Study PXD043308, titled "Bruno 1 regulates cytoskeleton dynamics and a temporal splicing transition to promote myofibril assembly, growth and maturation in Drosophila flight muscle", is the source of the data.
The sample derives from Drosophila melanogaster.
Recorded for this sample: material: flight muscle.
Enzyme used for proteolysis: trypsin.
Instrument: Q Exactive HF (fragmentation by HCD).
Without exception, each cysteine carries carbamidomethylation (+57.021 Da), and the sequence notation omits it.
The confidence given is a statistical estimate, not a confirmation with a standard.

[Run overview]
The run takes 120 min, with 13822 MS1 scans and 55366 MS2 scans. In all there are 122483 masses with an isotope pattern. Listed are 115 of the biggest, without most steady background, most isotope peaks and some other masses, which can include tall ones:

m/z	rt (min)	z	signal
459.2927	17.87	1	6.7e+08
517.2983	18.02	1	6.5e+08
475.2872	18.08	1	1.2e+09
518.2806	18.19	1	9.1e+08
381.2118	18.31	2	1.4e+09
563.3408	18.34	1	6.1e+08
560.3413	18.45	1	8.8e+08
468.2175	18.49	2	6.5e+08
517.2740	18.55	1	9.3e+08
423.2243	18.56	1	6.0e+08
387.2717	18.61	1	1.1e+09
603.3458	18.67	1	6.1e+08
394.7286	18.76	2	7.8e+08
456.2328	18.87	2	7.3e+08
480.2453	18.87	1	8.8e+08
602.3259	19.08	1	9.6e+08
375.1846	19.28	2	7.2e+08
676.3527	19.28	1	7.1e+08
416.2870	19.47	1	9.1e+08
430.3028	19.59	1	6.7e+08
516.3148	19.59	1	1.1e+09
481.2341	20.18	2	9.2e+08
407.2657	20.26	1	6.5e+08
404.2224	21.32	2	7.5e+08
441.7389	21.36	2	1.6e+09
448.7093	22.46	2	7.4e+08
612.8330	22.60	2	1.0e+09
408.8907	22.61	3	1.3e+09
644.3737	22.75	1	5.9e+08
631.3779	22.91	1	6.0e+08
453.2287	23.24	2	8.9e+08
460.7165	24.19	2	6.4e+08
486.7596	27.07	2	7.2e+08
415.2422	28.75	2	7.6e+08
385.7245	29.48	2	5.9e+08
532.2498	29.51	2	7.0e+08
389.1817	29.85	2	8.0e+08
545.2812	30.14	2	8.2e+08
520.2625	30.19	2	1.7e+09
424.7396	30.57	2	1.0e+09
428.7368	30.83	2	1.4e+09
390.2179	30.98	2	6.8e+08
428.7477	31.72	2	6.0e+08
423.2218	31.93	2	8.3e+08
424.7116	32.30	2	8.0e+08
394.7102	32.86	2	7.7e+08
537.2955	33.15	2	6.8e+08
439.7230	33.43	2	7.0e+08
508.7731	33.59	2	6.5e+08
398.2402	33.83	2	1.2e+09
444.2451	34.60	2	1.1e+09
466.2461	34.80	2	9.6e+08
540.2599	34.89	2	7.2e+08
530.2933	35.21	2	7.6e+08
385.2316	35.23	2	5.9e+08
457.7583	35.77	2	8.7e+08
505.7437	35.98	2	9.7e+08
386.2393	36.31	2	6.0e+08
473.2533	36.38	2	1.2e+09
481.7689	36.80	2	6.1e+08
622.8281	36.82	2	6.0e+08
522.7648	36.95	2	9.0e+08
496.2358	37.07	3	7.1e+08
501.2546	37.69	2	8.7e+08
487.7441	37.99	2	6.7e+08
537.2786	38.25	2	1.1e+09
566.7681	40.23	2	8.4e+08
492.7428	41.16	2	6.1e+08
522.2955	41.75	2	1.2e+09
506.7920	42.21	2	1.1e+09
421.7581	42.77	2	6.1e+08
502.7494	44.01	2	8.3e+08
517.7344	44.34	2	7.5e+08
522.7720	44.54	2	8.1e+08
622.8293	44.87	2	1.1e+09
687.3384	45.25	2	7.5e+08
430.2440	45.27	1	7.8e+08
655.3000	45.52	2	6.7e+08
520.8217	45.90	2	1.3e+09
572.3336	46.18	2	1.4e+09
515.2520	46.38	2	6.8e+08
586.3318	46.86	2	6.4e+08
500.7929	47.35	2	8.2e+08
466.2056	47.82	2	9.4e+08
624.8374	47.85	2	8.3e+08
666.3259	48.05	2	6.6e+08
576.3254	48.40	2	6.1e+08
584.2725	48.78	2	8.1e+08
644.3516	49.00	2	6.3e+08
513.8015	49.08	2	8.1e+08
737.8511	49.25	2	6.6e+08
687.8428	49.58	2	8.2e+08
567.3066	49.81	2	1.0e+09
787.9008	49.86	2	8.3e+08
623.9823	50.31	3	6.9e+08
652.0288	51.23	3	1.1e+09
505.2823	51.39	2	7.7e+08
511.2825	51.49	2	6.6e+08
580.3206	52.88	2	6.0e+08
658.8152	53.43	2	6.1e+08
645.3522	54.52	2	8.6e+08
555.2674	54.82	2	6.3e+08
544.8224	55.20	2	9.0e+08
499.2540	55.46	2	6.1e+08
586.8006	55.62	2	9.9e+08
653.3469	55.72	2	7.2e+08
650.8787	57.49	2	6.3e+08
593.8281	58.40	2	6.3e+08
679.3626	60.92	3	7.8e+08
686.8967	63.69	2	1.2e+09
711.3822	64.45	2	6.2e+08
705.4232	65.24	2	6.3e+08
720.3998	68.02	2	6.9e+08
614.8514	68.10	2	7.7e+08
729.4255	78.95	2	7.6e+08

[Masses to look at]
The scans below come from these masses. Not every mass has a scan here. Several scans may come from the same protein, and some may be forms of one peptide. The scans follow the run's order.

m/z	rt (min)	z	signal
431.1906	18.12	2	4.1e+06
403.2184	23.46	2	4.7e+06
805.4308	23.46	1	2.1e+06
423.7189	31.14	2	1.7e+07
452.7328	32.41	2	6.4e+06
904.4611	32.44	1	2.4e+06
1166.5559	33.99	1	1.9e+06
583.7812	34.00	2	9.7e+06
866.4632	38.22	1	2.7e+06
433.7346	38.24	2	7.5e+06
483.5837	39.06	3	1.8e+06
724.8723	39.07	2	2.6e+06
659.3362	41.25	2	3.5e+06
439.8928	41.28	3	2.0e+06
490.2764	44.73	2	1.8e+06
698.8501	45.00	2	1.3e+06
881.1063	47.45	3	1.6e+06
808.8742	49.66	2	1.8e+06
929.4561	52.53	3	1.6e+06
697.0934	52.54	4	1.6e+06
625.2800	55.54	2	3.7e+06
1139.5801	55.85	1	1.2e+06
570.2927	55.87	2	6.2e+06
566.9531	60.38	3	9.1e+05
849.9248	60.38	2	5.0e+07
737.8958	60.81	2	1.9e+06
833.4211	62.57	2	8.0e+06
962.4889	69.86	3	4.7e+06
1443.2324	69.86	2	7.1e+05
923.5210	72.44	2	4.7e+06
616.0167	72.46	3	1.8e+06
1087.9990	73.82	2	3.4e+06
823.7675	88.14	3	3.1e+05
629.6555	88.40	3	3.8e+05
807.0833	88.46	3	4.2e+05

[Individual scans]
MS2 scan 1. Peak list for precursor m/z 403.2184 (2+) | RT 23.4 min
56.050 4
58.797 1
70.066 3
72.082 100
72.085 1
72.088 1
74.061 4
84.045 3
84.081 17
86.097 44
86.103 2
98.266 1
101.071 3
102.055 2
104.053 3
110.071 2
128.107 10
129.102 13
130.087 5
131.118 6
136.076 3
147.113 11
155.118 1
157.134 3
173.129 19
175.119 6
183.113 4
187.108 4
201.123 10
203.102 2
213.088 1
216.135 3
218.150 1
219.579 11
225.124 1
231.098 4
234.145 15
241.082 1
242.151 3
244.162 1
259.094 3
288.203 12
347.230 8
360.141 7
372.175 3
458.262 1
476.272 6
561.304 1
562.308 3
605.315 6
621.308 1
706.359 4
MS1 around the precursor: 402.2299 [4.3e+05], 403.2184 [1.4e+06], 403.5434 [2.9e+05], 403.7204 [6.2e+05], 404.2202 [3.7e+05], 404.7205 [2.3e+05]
Identified fragments:
72.08: Imm-V
74.06: Imm-T
84.05: Imm-E-H2O
84.08: Imm-K-NH3
86.10: Imm-L/I
102.06: Imm-E
129.10: y1-H2O+
130.09: y1-NH3+
147.11: y1+
173.13: a2+
183.11: b2-H2O+
201.12: b2+
203.10: TE-CO internal
213.09: TE-H2O internal
216.14: y2-H2O+
231.10: TE internal
234.15: y2+
241.08: EE-H2O internal
259.09: EE internal
347.23: y3+
360.14: TEE internal
372.18: EEL internal
458.26: y4-H2O+
476.27: y4+
605.32: y5+
706.36: y6+
ID: VTEELSK
Assignment confidence: confident, 99%

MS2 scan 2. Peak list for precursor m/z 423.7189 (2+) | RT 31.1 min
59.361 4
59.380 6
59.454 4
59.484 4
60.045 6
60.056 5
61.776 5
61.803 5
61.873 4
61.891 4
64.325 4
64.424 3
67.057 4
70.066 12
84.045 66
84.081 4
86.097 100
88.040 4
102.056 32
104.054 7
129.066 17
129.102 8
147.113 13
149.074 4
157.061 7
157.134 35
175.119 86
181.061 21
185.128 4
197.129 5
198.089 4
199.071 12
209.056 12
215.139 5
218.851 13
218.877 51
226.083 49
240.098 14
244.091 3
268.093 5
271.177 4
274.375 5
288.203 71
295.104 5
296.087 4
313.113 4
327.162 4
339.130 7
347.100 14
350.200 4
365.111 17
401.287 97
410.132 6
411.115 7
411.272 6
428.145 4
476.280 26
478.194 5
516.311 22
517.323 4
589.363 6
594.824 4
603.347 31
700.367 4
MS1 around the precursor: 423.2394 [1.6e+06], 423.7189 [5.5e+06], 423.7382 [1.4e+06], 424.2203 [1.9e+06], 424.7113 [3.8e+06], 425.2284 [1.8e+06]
Identified fragments:
60.05: Imm-S
84.05: Imm-E-H2O
86.10: Imm-L/I
88.04: Imm-D
102.06: Imm-E
175.12: y1+
226.08: b2-H2O+
244.09: b2+
271.18: y2-NH3+
288.20: y2+
313.11: b3-H2O+
516.31: y4+
603.35: y5+
700.37: y6-H2O+
ID: QDSVEIR
Assignment confidence: possible, 50%

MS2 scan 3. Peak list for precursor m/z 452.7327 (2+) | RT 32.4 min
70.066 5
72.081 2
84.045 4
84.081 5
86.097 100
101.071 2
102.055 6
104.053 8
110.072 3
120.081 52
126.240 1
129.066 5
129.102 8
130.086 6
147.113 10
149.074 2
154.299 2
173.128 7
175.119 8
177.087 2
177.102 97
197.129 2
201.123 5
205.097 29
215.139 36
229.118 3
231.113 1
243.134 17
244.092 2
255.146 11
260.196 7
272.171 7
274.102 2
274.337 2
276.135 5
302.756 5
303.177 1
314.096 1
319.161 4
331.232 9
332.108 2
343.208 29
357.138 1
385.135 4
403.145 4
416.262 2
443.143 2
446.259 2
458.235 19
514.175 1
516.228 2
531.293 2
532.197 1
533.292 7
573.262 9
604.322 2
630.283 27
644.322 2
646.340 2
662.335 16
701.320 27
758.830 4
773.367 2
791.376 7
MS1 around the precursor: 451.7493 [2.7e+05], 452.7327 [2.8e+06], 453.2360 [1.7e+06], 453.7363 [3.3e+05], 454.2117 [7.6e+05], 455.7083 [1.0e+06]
Identified fragments:
84.05: Imm-E-H2O
84.08: Imm-K-NH3
86.10: Imm-L/I
102.06: Imm-E
129.10: y1-H2O+
130.09: y1-NH3+
147.11: y1+
215.14: a2+
243.13: b2+
260.20: y2+
274.10: SDA internal
314.10: ESD-H2O internal
331.23: y3+
332.11: ESD internal
403.15: ESDA internal
446.26: y4+
533.29: y5+
644.32: y6-H2O+
662.34: y6+
773.37: y7-H2O+
791.38: y7+
ID: LEESDALK
Assignment confidence: probable, 90%

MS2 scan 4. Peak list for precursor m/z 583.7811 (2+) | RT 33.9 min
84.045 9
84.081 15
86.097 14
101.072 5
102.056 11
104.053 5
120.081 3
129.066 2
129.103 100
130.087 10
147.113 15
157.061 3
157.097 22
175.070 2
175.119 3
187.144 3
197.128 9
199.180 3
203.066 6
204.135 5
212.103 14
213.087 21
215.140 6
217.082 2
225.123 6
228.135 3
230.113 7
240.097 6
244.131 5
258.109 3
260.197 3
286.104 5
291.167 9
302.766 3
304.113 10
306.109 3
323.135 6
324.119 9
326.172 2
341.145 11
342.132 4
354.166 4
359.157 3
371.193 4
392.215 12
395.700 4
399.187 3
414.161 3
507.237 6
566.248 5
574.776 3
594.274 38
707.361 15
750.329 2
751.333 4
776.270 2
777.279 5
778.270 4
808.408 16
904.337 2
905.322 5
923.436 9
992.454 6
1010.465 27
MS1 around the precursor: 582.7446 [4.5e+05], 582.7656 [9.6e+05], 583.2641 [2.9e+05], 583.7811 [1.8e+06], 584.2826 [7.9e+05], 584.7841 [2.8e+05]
Identified fragments:
84.08: Imm-K-NH3
86.10: Imm-L/I
129.10: a2+
130.09: y1-NH3+
147.11: y1+
157.10: b2+
175.07: SD-CO internal
187.14: TI-CO internal
197.13: TI-H2O internal
203.07: SD internal
204.14: y2+
215.14: TI internal
217.08: DT internal
244.13: b3+
286.10: SDT-H2O internal
291.17: y3+
304.11: SDT internal
341.15: b4-H2O+
359.16: b4+
392.22: y4+
395.70: y8-H2O++
507.24: y5+
574.78: prec-H2O++
594.27: y6+
707.36: y7+
808.41: y8+
923.44: y9+
992.45: y10-H2O+
1010.47: y10+
ID: GVSDTISDTSGK
Assignment confidence: confident, 99%

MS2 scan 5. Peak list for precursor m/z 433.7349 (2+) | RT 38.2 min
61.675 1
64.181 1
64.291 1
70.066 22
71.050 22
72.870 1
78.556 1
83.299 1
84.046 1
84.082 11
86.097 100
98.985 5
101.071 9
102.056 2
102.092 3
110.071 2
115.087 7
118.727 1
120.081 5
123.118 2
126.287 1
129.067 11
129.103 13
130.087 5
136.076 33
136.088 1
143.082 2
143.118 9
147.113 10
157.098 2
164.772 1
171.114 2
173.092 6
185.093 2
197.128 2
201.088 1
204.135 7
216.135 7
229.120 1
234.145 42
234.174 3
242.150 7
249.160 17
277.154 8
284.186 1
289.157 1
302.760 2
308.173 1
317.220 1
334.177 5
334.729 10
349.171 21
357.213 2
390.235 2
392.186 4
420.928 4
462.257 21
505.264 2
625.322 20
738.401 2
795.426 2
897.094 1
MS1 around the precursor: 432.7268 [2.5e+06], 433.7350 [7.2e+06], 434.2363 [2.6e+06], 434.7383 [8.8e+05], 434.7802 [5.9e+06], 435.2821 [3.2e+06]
Identified fragments:
84.08: Imm-K-NH3
86.10: Imm-L/I
101.07: a2+
129.07: b2+
129.10: y1-H2O+
130.09: y1-NH3+
136.08: Imm-Y
143.12: GL-CO internal
147.11: y1+
171.11: GL internal
216.14: y2-H2O+
229.12: LD internal
234.15: y2+
242.15: b3+
249.16: LY-CO internal
277.15: LY internal
334.18: GLY internal
349.17: y3+
462.26: y4+
505.26: LYLD internal
625.32: y5+
738.40: y6+
795.43: y7+
ID: AGLYLDSK
Assignment confidence: confident, 99%

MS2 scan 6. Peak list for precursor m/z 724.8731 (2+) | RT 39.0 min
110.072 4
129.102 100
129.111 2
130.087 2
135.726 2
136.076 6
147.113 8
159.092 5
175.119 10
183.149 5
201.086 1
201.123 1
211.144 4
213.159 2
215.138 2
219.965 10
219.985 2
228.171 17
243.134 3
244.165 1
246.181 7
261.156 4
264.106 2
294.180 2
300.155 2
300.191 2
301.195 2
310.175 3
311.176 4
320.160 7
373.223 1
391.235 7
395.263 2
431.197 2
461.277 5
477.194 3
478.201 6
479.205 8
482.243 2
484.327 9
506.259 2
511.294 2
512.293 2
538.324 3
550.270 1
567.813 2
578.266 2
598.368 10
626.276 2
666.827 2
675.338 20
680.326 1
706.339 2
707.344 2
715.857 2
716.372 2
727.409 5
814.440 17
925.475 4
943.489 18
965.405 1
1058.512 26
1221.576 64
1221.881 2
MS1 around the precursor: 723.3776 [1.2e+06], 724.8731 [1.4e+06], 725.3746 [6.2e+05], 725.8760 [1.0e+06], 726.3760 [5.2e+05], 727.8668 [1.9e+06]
Identified fragments:
136.08: Imm-Y
175.12: y1+
211.14: b2-NH3+
213.16: VI internal
228.17: b2+
373.22: b3-H2O+
391.24: b3+
484.33: y4+
506.26: b4+
598.37: y5+
666.83: y11-NH3++
675.34: y11++
727.41: y6+
814.44: y7+
925.48: y8-H2O+
943.49: y8+
1058.51: y9+
1221.58: y10+
ID: VKYDESENPVIR
Assignment confidence: confident, 99%

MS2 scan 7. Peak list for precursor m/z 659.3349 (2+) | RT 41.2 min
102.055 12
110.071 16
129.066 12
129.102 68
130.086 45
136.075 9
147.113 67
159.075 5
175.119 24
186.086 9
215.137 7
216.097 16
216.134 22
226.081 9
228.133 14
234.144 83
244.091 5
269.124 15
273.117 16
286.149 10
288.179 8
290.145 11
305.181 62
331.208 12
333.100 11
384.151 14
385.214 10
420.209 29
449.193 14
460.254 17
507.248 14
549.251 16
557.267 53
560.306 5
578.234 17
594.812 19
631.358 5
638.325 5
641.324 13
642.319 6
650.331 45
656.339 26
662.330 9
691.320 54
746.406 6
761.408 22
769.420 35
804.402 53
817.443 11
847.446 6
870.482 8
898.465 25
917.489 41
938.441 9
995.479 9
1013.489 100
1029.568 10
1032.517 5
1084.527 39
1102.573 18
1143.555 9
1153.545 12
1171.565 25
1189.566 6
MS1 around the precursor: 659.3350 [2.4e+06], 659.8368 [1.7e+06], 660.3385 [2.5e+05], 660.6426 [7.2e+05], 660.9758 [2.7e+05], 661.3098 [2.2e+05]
Identified fragments:
102.06: a1+
129.10: y1-H2O+
130.09: y1-NH3+
147.11: y1+
159.08: AS internal
216.13: y2-H2O+
234.14: y2+
269.12: b2-NH3+
286.15: b2+
305.18: y3+
385.21: b3+
420.21: y4+
507.25: b9++
549.25: y5+
557.27: b5+
594.81: y11++
638.33: b6-H2O+
650.33: prec-H2O++
656.34: b6+
662.33: y6+
761.41: y7+
769.42: b7+
898.47: b8+
995.48: b9-H2O+
1013.49: b9+
1032.52: y10+
1084.53: b10+
1143.56: a11+
1153.55: b11-H2O+
1171.57: b11+
ID: ERVGDVLEDASK
Assignment confidence: confident, 99%

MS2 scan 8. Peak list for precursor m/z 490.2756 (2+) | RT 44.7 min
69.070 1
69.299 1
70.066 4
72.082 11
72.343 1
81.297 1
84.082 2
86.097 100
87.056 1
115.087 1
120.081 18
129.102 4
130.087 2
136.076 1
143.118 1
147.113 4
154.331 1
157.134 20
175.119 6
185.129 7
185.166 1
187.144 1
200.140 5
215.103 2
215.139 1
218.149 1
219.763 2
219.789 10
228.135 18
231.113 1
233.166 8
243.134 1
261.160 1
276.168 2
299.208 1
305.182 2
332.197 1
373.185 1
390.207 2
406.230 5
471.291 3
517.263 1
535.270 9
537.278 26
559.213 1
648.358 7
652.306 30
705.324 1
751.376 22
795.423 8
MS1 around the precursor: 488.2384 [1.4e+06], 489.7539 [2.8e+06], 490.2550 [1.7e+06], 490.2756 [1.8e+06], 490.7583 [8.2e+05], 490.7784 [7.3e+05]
Identified fragments:
84.08: Imm-K-NH3
86.10: Imm-L/I
120.08: Imm-F
129.10: y1-H2O+
130.09: y1-NH3+
147.11: y1+
157.13: a2+
185.13: b2+
200.14: y2-H2O+
215.14: IE-CO internal
218.15: y2+
233.17: LF-CO internal
243.13: IE internal
261.16: LF internal
305.18: y3+
332.20: b3+
406.23: y4+
517.26: y5-H2O+
535.27: y5+
648.36: y6+
795.42: y7+
ID: ALFIETSAK
Assignment confidence: confident, 99%
Probable second peptide in the scan: GGIVDFNTR [z=2] - y1+ 175.12, b3+ 228.14, y2+ 276.17, y3+ 390.21, y4+ 537.28, y5+ 652.31, y6+ 751.38

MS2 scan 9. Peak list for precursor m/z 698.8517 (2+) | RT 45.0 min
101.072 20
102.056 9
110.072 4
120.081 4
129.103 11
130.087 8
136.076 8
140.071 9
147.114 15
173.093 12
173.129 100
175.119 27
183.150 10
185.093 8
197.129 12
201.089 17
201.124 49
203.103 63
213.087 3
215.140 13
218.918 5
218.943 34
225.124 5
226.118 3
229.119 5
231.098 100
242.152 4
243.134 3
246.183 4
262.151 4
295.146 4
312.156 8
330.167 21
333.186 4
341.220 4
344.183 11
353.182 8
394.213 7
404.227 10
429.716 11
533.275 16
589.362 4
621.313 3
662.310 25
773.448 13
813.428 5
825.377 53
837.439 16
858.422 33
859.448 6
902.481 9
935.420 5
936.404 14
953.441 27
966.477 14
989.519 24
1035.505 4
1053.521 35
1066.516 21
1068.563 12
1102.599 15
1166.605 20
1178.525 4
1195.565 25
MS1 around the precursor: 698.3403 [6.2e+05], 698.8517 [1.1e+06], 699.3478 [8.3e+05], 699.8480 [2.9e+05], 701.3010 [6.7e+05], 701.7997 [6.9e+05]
Identified fragments:
102.06: Imm-E
129.10: y1-H2O+
130.09: y1-NH3+
147.11: y1+
203.10: a2+
213.09: b2-H2O+
231.10: b2+
246.18: y2+
312.16: ELS-H2O internal
330.17: ELS internal
344.18: b3+
589.36: y5+
773.45: y7-CH4SO+
837.44: y7+
966.48: y8+
989.52: y9-CH4SO+
1035.51: y9-H2O+
1053.52: y9+
1102.60: y10-CH4SO+
1166.61: y10+
ID: TELSETM[+15.9949]TELVK
Assignment confidence: confident, 99%

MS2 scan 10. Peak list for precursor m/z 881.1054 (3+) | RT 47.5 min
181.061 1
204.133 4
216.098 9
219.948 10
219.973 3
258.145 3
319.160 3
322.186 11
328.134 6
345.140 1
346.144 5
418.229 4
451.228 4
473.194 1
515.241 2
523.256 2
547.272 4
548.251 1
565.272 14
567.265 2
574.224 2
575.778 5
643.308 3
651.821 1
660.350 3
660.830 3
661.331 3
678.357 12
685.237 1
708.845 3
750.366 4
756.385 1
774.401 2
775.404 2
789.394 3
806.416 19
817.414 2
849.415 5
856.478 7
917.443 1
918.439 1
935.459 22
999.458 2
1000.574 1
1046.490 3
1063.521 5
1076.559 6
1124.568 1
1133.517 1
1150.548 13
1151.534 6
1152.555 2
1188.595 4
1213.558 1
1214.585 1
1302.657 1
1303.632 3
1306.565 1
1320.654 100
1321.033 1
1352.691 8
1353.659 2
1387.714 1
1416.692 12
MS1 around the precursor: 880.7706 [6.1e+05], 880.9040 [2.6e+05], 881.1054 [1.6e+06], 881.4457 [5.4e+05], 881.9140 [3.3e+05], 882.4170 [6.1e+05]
Identified fragments: no ion series assigned
ID: none found

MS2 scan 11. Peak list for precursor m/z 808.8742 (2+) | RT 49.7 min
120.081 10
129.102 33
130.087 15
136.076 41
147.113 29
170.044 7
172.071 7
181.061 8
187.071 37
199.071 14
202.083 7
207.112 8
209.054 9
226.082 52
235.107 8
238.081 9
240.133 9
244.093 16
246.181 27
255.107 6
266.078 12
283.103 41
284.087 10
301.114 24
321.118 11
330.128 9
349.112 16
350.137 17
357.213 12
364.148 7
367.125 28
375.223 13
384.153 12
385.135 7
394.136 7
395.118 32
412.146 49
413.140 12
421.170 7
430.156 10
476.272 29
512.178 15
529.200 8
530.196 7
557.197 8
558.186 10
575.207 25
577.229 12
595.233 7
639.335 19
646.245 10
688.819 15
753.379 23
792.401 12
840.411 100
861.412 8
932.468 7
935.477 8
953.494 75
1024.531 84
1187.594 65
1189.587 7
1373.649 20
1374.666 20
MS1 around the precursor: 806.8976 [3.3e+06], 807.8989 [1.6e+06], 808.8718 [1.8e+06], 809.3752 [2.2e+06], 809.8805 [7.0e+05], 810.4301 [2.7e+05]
Identified fragments:
129.10: y1-H2O+
130.09: y1-NH3+
136.08: Imm-Y
147.11: y1+
172.07: NG internal
187.07: GE internal
202.08: SN internal
207.11: YA-CO internal
226.08: b2-H2O+
235.11: YA internal
244.09: b2+
246.18: y2+
283.10: b3-H2O+
284.09: b3-NH3+
301.11: b3+
350.14: GEY internal
357.21: y3-H2O+
364.15: EYA internal
375.22: y3+
412.15: b4-H2O+
421.17: GEYA internal
430.16: b4+
476.27: y4+
575.21: b5-H2O+
639.34: y5+
646.25: b6-H2O+
753.38: y6+
840.41: y7+
935.48: y8-H2O+
953.49: y8+
1024.53: y9+
1187.59: y10+
1373.65: y12+
ID: ENGEYALSNYTEVK
Assignment confidence: confident, 99%

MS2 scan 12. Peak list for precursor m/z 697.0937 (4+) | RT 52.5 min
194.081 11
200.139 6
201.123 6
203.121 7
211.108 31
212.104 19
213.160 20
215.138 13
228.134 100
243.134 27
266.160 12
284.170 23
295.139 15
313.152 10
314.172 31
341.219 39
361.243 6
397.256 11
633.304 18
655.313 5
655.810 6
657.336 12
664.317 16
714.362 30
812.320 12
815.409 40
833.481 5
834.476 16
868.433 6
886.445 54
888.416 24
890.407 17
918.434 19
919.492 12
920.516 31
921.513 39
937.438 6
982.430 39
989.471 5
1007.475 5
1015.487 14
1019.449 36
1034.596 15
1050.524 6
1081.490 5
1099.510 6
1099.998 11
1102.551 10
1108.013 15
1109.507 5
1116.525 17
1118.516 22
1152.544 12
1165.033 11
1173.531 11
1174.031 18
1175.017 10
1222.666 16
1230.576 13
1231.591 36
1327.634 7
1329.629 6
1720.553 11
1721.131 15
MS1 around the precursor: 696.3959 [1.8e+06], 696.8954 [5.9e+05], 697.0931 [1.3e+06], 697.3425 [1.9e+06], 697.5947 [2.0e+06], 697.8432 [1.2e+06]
Identified fragments:
200.14: a2+
211.11: b2-NH3+
212.10: PN internal
213.16: LV internal
215.14: EL-CO internal
228.13: b2+
243.13: EL internal
266.16: y2-H2O+
284.17: y2+
295.14: PNT-H2O internal
313.15: PNT internal
341.22: b3+
397.26: y3+
655.31: y12-H2O++
655.81: y12-NH3++
657.34: y5+
664.32: y12++
714.36: y6+
815.41: y7+
868.43: y8-H2O+
886.45: y8+
1015.49: y9+
1099.51: y10-NH3+
1108.01: y20++
1116.53: y10+
1165.03: y21-NH3++
1173.53: y21++
1174.03: y21++ M+1
1230.58: y11+
1327.63: y12+
ID: VQLVMSDSDRVVEPNTEATGMELHK
Assignment confidence: confident, 99%

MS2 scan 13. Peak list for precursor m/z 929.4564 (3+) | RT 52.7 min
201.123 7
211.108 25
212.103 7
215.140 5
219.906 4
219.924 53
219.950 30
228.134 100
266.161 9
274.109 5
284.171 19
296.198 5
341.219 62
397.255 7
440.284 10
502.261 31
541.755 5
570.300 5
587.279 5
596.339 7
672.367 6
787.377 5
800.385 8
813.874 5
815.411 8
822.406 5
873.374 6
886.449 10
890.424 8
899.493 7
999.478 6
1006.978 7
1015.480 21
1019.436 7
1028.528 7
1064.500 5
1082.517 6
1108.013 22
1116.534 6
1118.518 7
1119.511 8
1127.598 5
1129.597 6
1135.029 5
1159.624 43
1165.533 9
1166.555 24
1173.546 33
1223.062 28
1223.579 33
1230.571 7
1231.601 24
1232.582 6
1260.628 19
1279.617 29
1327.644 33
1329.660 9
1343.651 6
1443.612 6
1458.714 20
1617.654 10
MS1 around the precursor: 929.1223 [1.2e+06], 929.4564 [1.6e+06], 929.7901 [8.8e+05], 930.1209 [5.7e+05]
Identified fragments:
211.11: b2-NH3+
212.10: PN internal
228.13: b2+
266.16: y2-H2O+
284.17: y2+
341.22: b3+
397.26: y3+
440.28: b4+
815.41: y7+
886.45: y8+
1006.98: y18++
1015.48: y9+
1064.50: y19++
1108.01: y20++
1116.53: y10+
1173.55: y21++
1223.06: y22++
1230.57: y11+
1279.62: y23++
1327.64: y12+
1329.66: b12+
1343.65: y24++
1458.71: b13+
ID: VQLVMSDSDRVVEPNTEATGMELHK with an M+1 precursor
Assignment confidence: confident, 99%

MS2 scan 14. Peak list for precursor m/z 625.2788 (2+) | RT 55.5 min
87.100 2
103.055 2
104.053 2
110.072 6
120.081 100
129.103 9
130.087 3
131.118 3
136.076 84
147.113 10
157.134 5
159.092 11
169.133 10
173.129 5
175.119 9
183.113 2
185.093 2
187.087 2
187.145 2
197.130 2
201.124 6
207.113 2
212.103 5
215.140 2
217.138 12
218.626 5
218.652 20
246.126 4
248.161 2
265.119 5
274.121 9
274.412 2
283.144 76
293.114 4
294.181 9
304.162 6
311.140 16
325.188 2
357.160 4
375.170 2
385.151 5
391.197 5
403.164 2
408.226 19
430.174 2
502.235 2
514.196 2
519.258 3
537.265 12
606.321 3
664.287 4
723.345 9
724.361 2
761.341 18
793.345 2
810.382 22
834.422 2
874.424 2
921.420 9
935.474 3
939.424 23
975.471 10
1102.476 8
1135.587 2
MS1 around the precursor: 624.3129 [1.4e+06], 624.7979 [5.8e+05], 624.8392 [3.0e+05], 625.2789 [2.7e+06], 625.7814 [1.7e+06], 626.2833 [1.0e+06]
Identified fragments:
120.08: Imm-F
129.10: y1-H2O+
130.09: y1-NH3+
136.08: Imm-Y
147.11: y1+
159.09: Imm-W
246.13: SW-CO internal
265.12: YE-CO internal
274.12: SW internal
283.14: a2+
293.11: YE internal
294.18: y2+
311.14: b2+
385.15: ESW-H2O internal
391.20: y3-NH3+
403.16: ESW internal
408.23: y3+
430.17: WEN internal
519.26: y4-H2O+
537.27: y4+
723.35: y5+
793.35: y6-NH3+
810.38: y6+
921.42: y7-H2O+
939.42: y7+
1102.48: y8+
ID: FYESWENFK
Assignment confidence: confident, 99%

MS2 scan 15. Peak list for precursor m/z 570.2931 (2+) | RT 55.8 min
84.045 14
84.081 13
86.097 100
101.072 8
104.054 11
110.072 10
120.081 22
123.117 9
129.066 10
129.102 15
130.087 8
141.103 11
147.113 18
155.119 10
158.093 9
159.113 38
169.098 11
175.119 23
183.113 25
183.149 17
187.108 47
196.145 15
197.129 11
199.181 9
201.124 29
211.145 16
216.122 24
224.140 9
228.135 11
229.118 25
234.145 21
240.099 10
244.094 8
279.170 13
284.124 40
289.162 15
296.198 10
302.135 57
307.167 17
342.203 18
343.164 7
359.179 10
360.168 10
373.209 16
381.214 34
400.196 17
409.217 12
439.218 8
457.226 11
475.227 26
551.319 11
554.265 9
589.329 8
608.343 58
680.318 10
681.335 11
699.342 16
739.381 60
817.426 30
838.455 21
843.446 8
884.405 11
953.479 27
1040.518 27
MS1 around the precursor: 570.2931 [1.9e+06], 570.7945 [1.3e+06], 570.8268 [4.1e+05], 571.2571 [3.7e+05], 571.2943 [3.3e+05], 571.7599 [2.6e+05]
Identified fragments:
84.08: Imm-K-NH3
86.10: Imm-L/I
104.05: Imm-M
120.08: Imm-F
129.10: y1-H2O+
130.09: y1-NH3+
147.11: y1+
159.11: a2+
169.10: b2-H2O+
187.11: b2+
228.14: GGL internal
234.15: y2+
284.12: b3-H2O+
302.14: b3+
381.21: y3+
551.32: y5+
608.34: y6+
739.38: y7+
838.46: y8+
953.48: y9+
1040.52: y10+
ID: VSDVMGGLFSK
Assignment confidence: confident, 99%

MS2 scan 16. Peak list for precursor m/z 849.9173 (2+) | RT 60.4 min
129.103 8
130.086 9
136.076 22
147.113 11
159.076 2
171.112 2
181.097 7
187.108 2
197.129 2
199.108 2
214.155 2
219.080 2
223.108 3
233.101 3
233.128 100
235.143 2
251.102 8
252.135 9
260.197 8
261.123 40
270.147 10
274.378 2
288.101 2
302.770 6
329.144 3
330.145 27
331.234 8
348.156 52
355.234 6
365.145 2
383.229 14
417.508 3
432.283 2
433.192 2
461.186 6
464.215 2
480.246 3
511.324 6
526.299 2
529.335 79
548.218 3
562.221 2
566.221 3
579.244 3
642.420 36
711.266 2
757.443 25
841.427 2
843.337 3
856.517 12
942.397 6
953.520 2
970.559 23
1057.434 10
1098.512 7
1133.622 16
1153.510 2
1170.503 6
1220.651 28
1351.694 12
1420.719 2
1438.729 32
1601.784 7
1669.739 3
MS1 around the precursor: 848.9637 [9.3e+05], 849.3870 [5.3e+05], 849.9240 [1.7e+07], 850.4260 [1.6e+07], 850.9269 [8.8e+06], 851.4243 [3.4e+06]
Identified fragments:
129.10: y1-H2O+
130.09: y1-NH3+
136.08: Imm-Y
147.11: y1+
171.11: PT-CO internal
181.10: PT-H2O internal
199.11: PT internal
219.08: SM internal
223.11: YS-CO internal
233.13: a2+
251.10: YS internal
252.14: PTA-H2O internal
260.20: y2+
261.12: b2+
270.15: PTA internal
329.14: NVD internal
330.15: b3-H2O+
331.23: y3+
348.16: b3+
365.15: SYN internal
383.23: LPTA internal
432.28: y4+
461.19: b4-H2O+
464.22: SYNV internal
511.32: y5-H2O+
529.34: y5+
548.22: b5-H2O+
642.42: y6+
757.44: y7+
843.34: b7+
856.52: y8+
942.40: b8+
953.52: y9-NH3+
970.56: y9+
1057.43: b9+
1133.62: y10+
1170.50: b10+
1220.65: y11+
1351.69: y12+
1420.72: y13-H2O+
1438.73: y13+
1601.78: y14+
ID: PYSMSYNVDLPTAIK
Assignment confidence: probable, 90%

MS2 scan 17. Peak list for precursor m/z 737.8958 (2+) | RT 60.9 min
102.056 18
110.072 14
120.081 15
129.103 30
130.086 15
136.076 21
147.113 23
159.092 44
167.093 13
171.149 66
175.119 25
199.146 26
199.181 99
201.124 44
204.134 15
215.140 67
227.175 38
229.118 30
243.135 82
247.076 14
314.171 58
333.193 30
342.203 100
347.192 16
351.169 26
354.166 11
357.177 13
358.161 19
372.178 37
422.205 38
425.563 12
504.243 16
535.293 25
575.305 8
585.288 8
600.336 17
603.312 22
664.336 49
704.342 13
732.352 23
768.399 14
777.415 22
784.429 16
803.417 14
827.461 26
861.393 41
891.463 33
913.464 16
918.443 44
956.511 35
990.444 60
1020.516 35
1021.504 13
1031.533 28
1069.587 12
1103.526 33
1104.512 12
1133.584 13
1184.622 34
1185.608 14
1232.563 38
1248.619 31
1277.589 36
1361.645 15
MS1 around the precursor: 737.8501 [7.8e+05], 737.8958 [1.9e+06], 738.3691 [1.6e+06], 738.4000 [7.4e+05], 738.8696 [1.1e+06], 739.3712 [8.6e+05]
Identified fragments:
102.06: Imm-E
129.10: y1-H2O+
130.09: y1-NH3+
147.11: y1+
199.18: a2+
204.13: y2+
227.18: b2+
342.20: b3+
351.17: y3+
357.18: IEN internal
358.16: DIE internal
422.21: y4+
535.29: y5+
600.34: y6-CH4SO+
664.34: y6+
777.42: y7+
827.46: y8-CH4SO+
891.46: y8+
956.51: y9-CH4SO+
1020.52: y9+
1069.59: y10-CH4SO+
1133.58: y10+
1184.62: y11-CH4SO+
1248.62: y11+
ID: ILDIENIELAM[+15.9949]GK
Assignment confidence: confident, 99%
Probable second peptide in the scan: VVDMIDVEDIAEK [z=2] - b2+ 199.15, b3+ 314.17, y3+ 347.19, y5+ 575.31, y6+ 704.34, y7+ 803.42, y8+ 918.44, y9+ 1031.53, y11+ 1277.59

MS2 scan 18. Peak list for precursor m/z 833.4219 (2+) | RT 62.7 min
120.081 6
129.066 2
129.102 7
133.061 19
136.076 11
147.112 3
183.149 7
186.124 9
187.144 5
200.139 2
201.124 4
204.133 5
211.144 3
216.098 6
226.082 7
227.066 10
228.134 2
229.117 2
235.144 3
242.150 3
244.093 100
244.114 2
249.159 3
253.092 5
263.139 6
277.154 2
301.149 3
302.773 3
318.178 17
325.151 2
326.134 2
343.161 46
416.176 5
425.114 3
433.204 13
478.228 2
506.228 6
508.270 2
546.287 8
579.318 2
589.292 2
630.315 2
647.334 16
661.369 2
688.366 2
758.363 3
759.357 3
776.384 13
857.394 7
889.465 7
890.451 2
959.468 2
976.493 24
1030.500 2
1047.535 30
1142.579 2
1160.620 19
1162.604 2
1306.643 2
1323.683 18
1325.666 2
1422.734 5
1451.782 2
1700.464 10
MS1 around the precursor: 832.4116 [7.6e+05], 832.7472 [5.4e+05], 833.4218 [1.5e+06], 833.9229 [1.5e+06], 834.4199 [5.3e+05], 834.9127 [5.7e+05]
Identified fragments:
129.10: y1-H2O+
136.08: Imm-Y
147.11: y1+
186.12: y2-H2O+
200.14: QV-CO internal
201.12: SL internal
204.13: y2+
216.10: a2+
226.08: b2-H2O+
227.07: b2-NH3+
228.13: QV internal
229.12: LD internal
235.14: VY-CO internal
244.09: b2+
249.16: YL-CO internal
263.14: VY internal
277.15: YL internal
301.15: y3-NH3+
318.18: y3+
325.15: b3-H2O+
326.13: b3-NH3+
343.16: b3+
416.18: y4-NH3+
433.20: y4+
478.23: a4+
506.23: b4+
546.29: y5+
630.32: y6-NH3+
647.33: y6+
758.36: y7-H2O+
759.36: b7-H2O+
776.38: y7+
889.47: y8+
890.45: b8+
959.47: y9-NH3+
976.49: y9+
1030.50: y10-NH3+
1047.54: y10+
1160.62: y11+
1306.64: y12-NH3+
1323.68: y12+
1422.73: y13+
ID: DQVYLASLETLDNGK
Assignment confidence: confident, 99%

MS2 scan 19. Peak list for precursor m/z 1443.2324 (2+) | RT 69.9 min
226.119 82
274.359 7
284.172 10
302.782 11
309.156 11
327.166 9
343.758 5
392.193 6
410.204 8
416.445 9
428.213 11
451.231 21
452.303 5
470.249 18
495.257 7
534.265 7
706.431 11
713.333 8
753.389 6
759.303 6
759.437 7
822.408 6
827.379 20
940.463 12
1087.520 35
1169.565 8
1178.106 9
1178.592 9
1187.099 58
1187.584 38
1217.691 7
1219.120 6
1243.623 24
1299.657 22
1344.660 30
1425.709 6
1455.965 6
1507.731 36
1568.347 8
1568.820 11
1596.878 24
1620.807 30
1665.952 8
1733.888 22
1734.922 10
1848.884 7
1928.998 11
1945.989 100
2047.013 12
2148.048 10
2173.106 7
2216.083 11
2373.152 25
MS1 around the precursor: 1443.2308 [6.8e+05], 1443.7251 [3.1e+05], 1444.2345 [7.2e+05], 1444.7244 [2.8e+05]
Identified fragments:
226.12: PQ internal
284.17: y2+
309.16: PQT-H2O internal
327.17: PQT internal
428.21: PQTT internal
451.23: PQPQ internal
470.25: y3+
495.26: b5-H2O+
713.33: y5+
822.41: b8-NH3+
827.38: y6+
940.46: b9+
1087.52: y8+
1169.57: y9-NH3+
1178.11: y20-H2O++
1178.59: y20-NH3++
1187.10: y20++
1243.62: y10+
1299.66: y22++
1344.66: y11+
1507.73: y12+
1620.81: y13+
1733.89: y14+
1848.88: y15+
1929.00: b18-NH3+
1945.99: b18+
2047.01: y17+
2148.05: y18+
2173.11: b20+
2373.15: y20+
ID: SSLPQPQTTPDILYTGVFINNEWHK
Assignment confidence: confident, 99%

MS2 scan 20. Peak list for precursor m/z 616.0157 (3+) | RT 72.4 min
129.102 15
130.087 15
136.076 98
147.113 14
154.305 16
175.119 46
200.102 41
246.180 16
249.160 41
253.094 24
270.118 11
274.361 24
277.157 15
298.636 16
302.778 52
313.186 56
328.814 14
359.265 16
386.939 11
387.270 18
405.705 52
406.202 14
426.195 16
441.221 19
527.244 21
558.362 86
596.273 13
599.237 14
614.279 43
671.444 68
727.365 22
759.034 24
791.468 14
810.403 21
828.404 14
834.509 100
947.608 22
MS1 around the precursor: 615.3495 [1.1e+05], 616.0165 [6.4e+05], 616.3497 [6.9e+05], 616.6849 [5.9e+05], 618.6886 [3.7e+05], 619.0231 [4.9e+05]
Identified fragments:
129.10: y1-H2O+
130.09: y1-NH3+
136.08: Imm-Y
147.11: y1+
200.10: AQ internal
246.18: y2+
249.16: LY-CO internal
277.16: LY internal
313.19: IAQ internal
359.27: y3+
426.20: b4+
527.24: b5+
558.36: y5+
596.27: b6-H2O+
614.28: b6+
671.44: y6+
727.37: b7+
810.40: b8-H2O+
828.40: b8+
834.51: y7+
947.61: y8+
ID: PAEQTSLTALYIAQLVK
Assignment confidence: confident, 99%

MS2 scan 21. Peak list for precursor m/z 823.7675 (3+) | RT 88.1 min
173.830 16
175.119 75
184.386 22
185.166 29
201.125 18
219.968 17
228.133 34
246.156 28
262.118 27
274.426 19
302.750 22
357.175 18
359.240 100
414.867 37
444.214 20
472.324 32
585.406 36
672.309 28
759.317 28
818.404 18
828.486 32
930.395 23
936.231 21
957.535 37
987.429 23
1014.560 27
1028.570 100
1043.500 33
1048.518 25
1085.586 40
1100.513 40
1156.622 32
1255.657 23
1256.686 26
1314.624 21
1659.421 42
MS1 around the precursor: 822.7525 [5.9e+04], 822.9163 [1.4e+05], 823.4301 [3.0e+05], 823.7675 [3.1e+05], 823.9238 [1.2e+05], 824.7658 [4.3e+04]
Identified fragments: no ion series assigned
ID: unidentified

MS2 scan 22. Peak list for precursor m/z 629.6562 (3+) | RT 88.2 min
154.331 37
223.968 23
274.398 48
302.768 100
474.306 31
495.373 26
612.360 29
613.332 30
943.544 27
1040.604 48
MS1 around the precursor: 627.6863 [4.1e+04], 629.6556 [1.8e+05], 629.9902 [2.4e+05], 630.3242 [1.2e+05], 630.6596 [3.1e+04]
Identified fragments:
474.31: y4+
943.54: y8+
1040.60: y9+
ID: DCETDIIPNILESIVR
Assignment confidence: possible, 60%

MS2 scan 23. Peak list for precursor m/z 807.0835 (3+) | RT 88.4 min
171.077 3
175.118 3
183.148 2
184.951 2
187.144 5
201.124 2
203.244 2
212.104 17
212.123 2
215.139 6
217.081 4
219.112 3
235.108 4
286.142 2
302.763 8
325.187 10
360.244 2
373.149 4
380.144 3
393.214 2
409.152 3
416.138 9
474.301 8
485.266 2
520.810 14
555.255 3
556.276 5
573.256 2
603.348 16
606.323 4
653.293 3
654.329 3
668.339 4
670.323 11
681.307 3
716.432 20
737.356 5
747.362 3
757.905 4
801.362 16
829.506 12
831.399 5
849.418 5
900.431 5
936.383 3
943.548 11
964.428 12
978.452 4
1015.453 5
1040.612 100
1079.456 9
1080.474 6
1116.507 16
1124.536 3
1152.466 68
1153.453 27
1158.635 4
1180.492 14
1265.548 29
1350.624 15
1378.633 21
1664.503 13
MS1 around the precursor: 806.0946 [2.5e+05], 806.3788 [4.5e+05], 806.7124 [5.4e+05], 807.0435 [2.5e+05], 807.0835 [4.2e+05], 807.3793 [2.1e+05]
Identified fragments:
175.12: y1+
201.12: SI internal
212.10: PN internal
217.08: TD internal
235.11: a2+
325.19: IPN internal
474.30: y4+
520.81: y9++
603.35: y5+
681.31: b11-NH3++
716.43: y6+
829.51: y7+
936.38: b7+
943.55: y8+
1040.61: y9+
1152.47: b9+
1265.55: b10+
1378.63: b11+
ID: DFLRDCETDIIPNILESIVR with an M+1 precursor
Assignment confidence: confident, 99%

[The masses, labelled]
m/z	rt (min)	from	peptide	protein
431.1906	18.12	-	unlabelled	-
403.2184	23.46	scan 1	VTEELSK	Mitochondrial import inner membrane translocase subunit TIM44 (Q8IHE3)
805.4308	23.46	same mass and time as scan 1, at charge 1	VTEELSK	Mitochondrial import inner membrane translocase subunit TIM44 (Q8IHE3)
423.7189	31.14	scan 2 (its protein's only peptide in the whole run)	QDSVEIR (uncertain)	IP12954p (Q9W024), if the peptide is right (rests on one peptide)
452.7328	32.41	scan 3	LEESDALK	Mitochondrial import inner membrane translocase subunit TIM44 (Q8IHE3)
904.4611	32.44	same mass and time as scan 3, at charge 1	LEESDALK	Mitochondrial import inner membrane translocase subunit TIM44 (Q8IHE3)
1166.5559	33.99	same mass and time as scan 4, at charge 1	GVSDTISDTSGK	Mitochondrial import inner membrane translocase subunit TIM44 (Q8IHE3)
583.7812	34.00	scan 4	GVSDTISDTSGK	Mitochondrial import inner membrane translocase subunit TIM44 (Q8IHE3)
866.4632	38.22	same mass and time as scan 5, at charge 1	AGLYLDSK	Mitochondrial import inner membrane translocase subunit TIM44 (Q8IHE3)
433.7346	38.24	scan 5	AGLYLDSK	Mitochondrial import inner membrane translocase subunit TIM44 (Q8IHE3)
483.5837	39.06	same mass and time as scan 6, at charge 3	VKYDESENPVIR	Mitochondrial import inner membrane translocase subunit TIM44 (Q8IHE3)
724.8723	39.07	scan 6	VKYDESENPVIR	Mitochondrial import inner membrane translocase subunit TIM44 (Q8IHE3)
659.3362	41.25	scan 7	ERVGDVLEDASK	Mitochondrial import inner membrane translocase subunit TIM44 (Q8IHE3)
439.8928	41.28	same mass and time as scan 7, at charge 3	ERVGDVLEDASK	Mitochondrial import inner membrane translocase subunit TIM44 (Q8IHE3)
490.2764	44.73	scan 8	ALFIETSAK	Rab18
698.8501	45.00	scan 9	TELSETM[+15.9949]TELVK	Mitochondrial import inner membrane translocase subunit TIM44 (Q8IHE3)
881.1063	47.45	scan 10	unlabelled	-
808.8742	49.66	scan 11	ENGEYALSNYTEVK	aldehyde dehydrogenase (NAD(+)) (Q4QPQ0)
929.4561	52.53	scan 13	VQLVMSDSDRVVEPNTEATGMELHK with an M+1 precursor	Mitochondrial import inner membrane translocase subunit TIM44 (Q8IHE3)
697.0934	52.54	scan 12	VQLVMSDSDRVVEPNTEATGMELHK	Mitochondrial import inner membrane translocase subunit TIM44 (Q8IHE3)
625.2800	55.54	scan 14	FYESWENFK	Mitochondrial import inner membrane translocase subunit TIM44 (Q8IHE3)
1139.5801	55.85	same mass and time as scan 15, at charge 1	VSDVMGGLFSK	Mitochondrial import inner membrane translocase subunit TIM44 (Q8IHE3)
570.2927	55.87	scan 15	VSDVMGGLFSK	Mitochondrial import inner membrane translocase subunit TIM44 (Q8IHE3)
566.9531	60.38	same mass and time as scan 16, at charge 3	PYSMSYNVDLPTAIK	aldehyde dehydrogenase (NAD(+)) (Q4QPQ0)
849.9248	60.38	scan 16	PYSMSYNVDLPTAIK	aldehyde dehydrogenase (NAD(+)) (Q4QPQ0)
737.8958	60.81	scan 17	ILDIENIELAM[+15.9949]GK	Mitochondrial import inner membrane translocase subunit TIM44 (Q8IHE3)
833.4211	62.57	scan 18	DQVYLASLETLDNGK	aldehyde dehydrogenase (NAD(+)) (Q4QPQ0)
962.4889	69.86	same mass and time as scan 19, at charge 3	SSLPQPQTTPDILYTGVFINNEWHK	aldehyde dehydrogenase (NAD(+)) (Q4QPQ0)
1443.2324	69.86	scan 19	SSLPQPQTTPDILYTGVFINNEWHK	aldehyde dehydrogenase (NAD(+)) (Q4QPQ0)
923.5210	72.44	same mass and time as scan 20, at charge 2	PAEQTSLTALYIAQLVK	aldehyde dehydrogenase (NAD(+)) (Q4QPQ0)
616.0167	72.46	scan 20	PAEQTSLTALYIAQLVK	aldehyde dehydrogenase (NAD(+)) (Q4QPQ0)
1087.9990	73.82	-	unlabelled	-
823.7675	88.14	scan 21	unlabelled	-
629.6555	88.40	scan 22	DCETDIIPNILESIVR (uncertain)	Mitochondrial import inner membrane translocase subunit TIM44 (Q8IHE3), if the peptide is right
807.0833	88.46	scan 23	DFLRDCETDIIPNILESIVR with an M+1 precursor	Mitochondrial import inner membrane translocase subunit TIM44 (Q8IHE3)

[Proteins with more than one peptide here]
- Scans 1, 3, 4, 5, 6, 7, 9, 12, 13, 14, 15, 17 and 23: 12 peptides of Mitochondrial import inner membrane translocase subunit TIM44 (CG11779, Q8IHE3). These scans cover residues 104-111, 140-151, 158-164, 168-179, 220-244, 248-256, 270-281, 290-312, 321-340 and 368-388 of its 459 residues. Scan 22 may belong here too.
- Scans 11, 16, 18, 19 and 20: 5 peptides of aldehyde dehydrogenase (NAD(+)) (Q4QPQ0). These scans cover residues 69-93, 161-190, 256-272 and 539-552 of its 563 residues.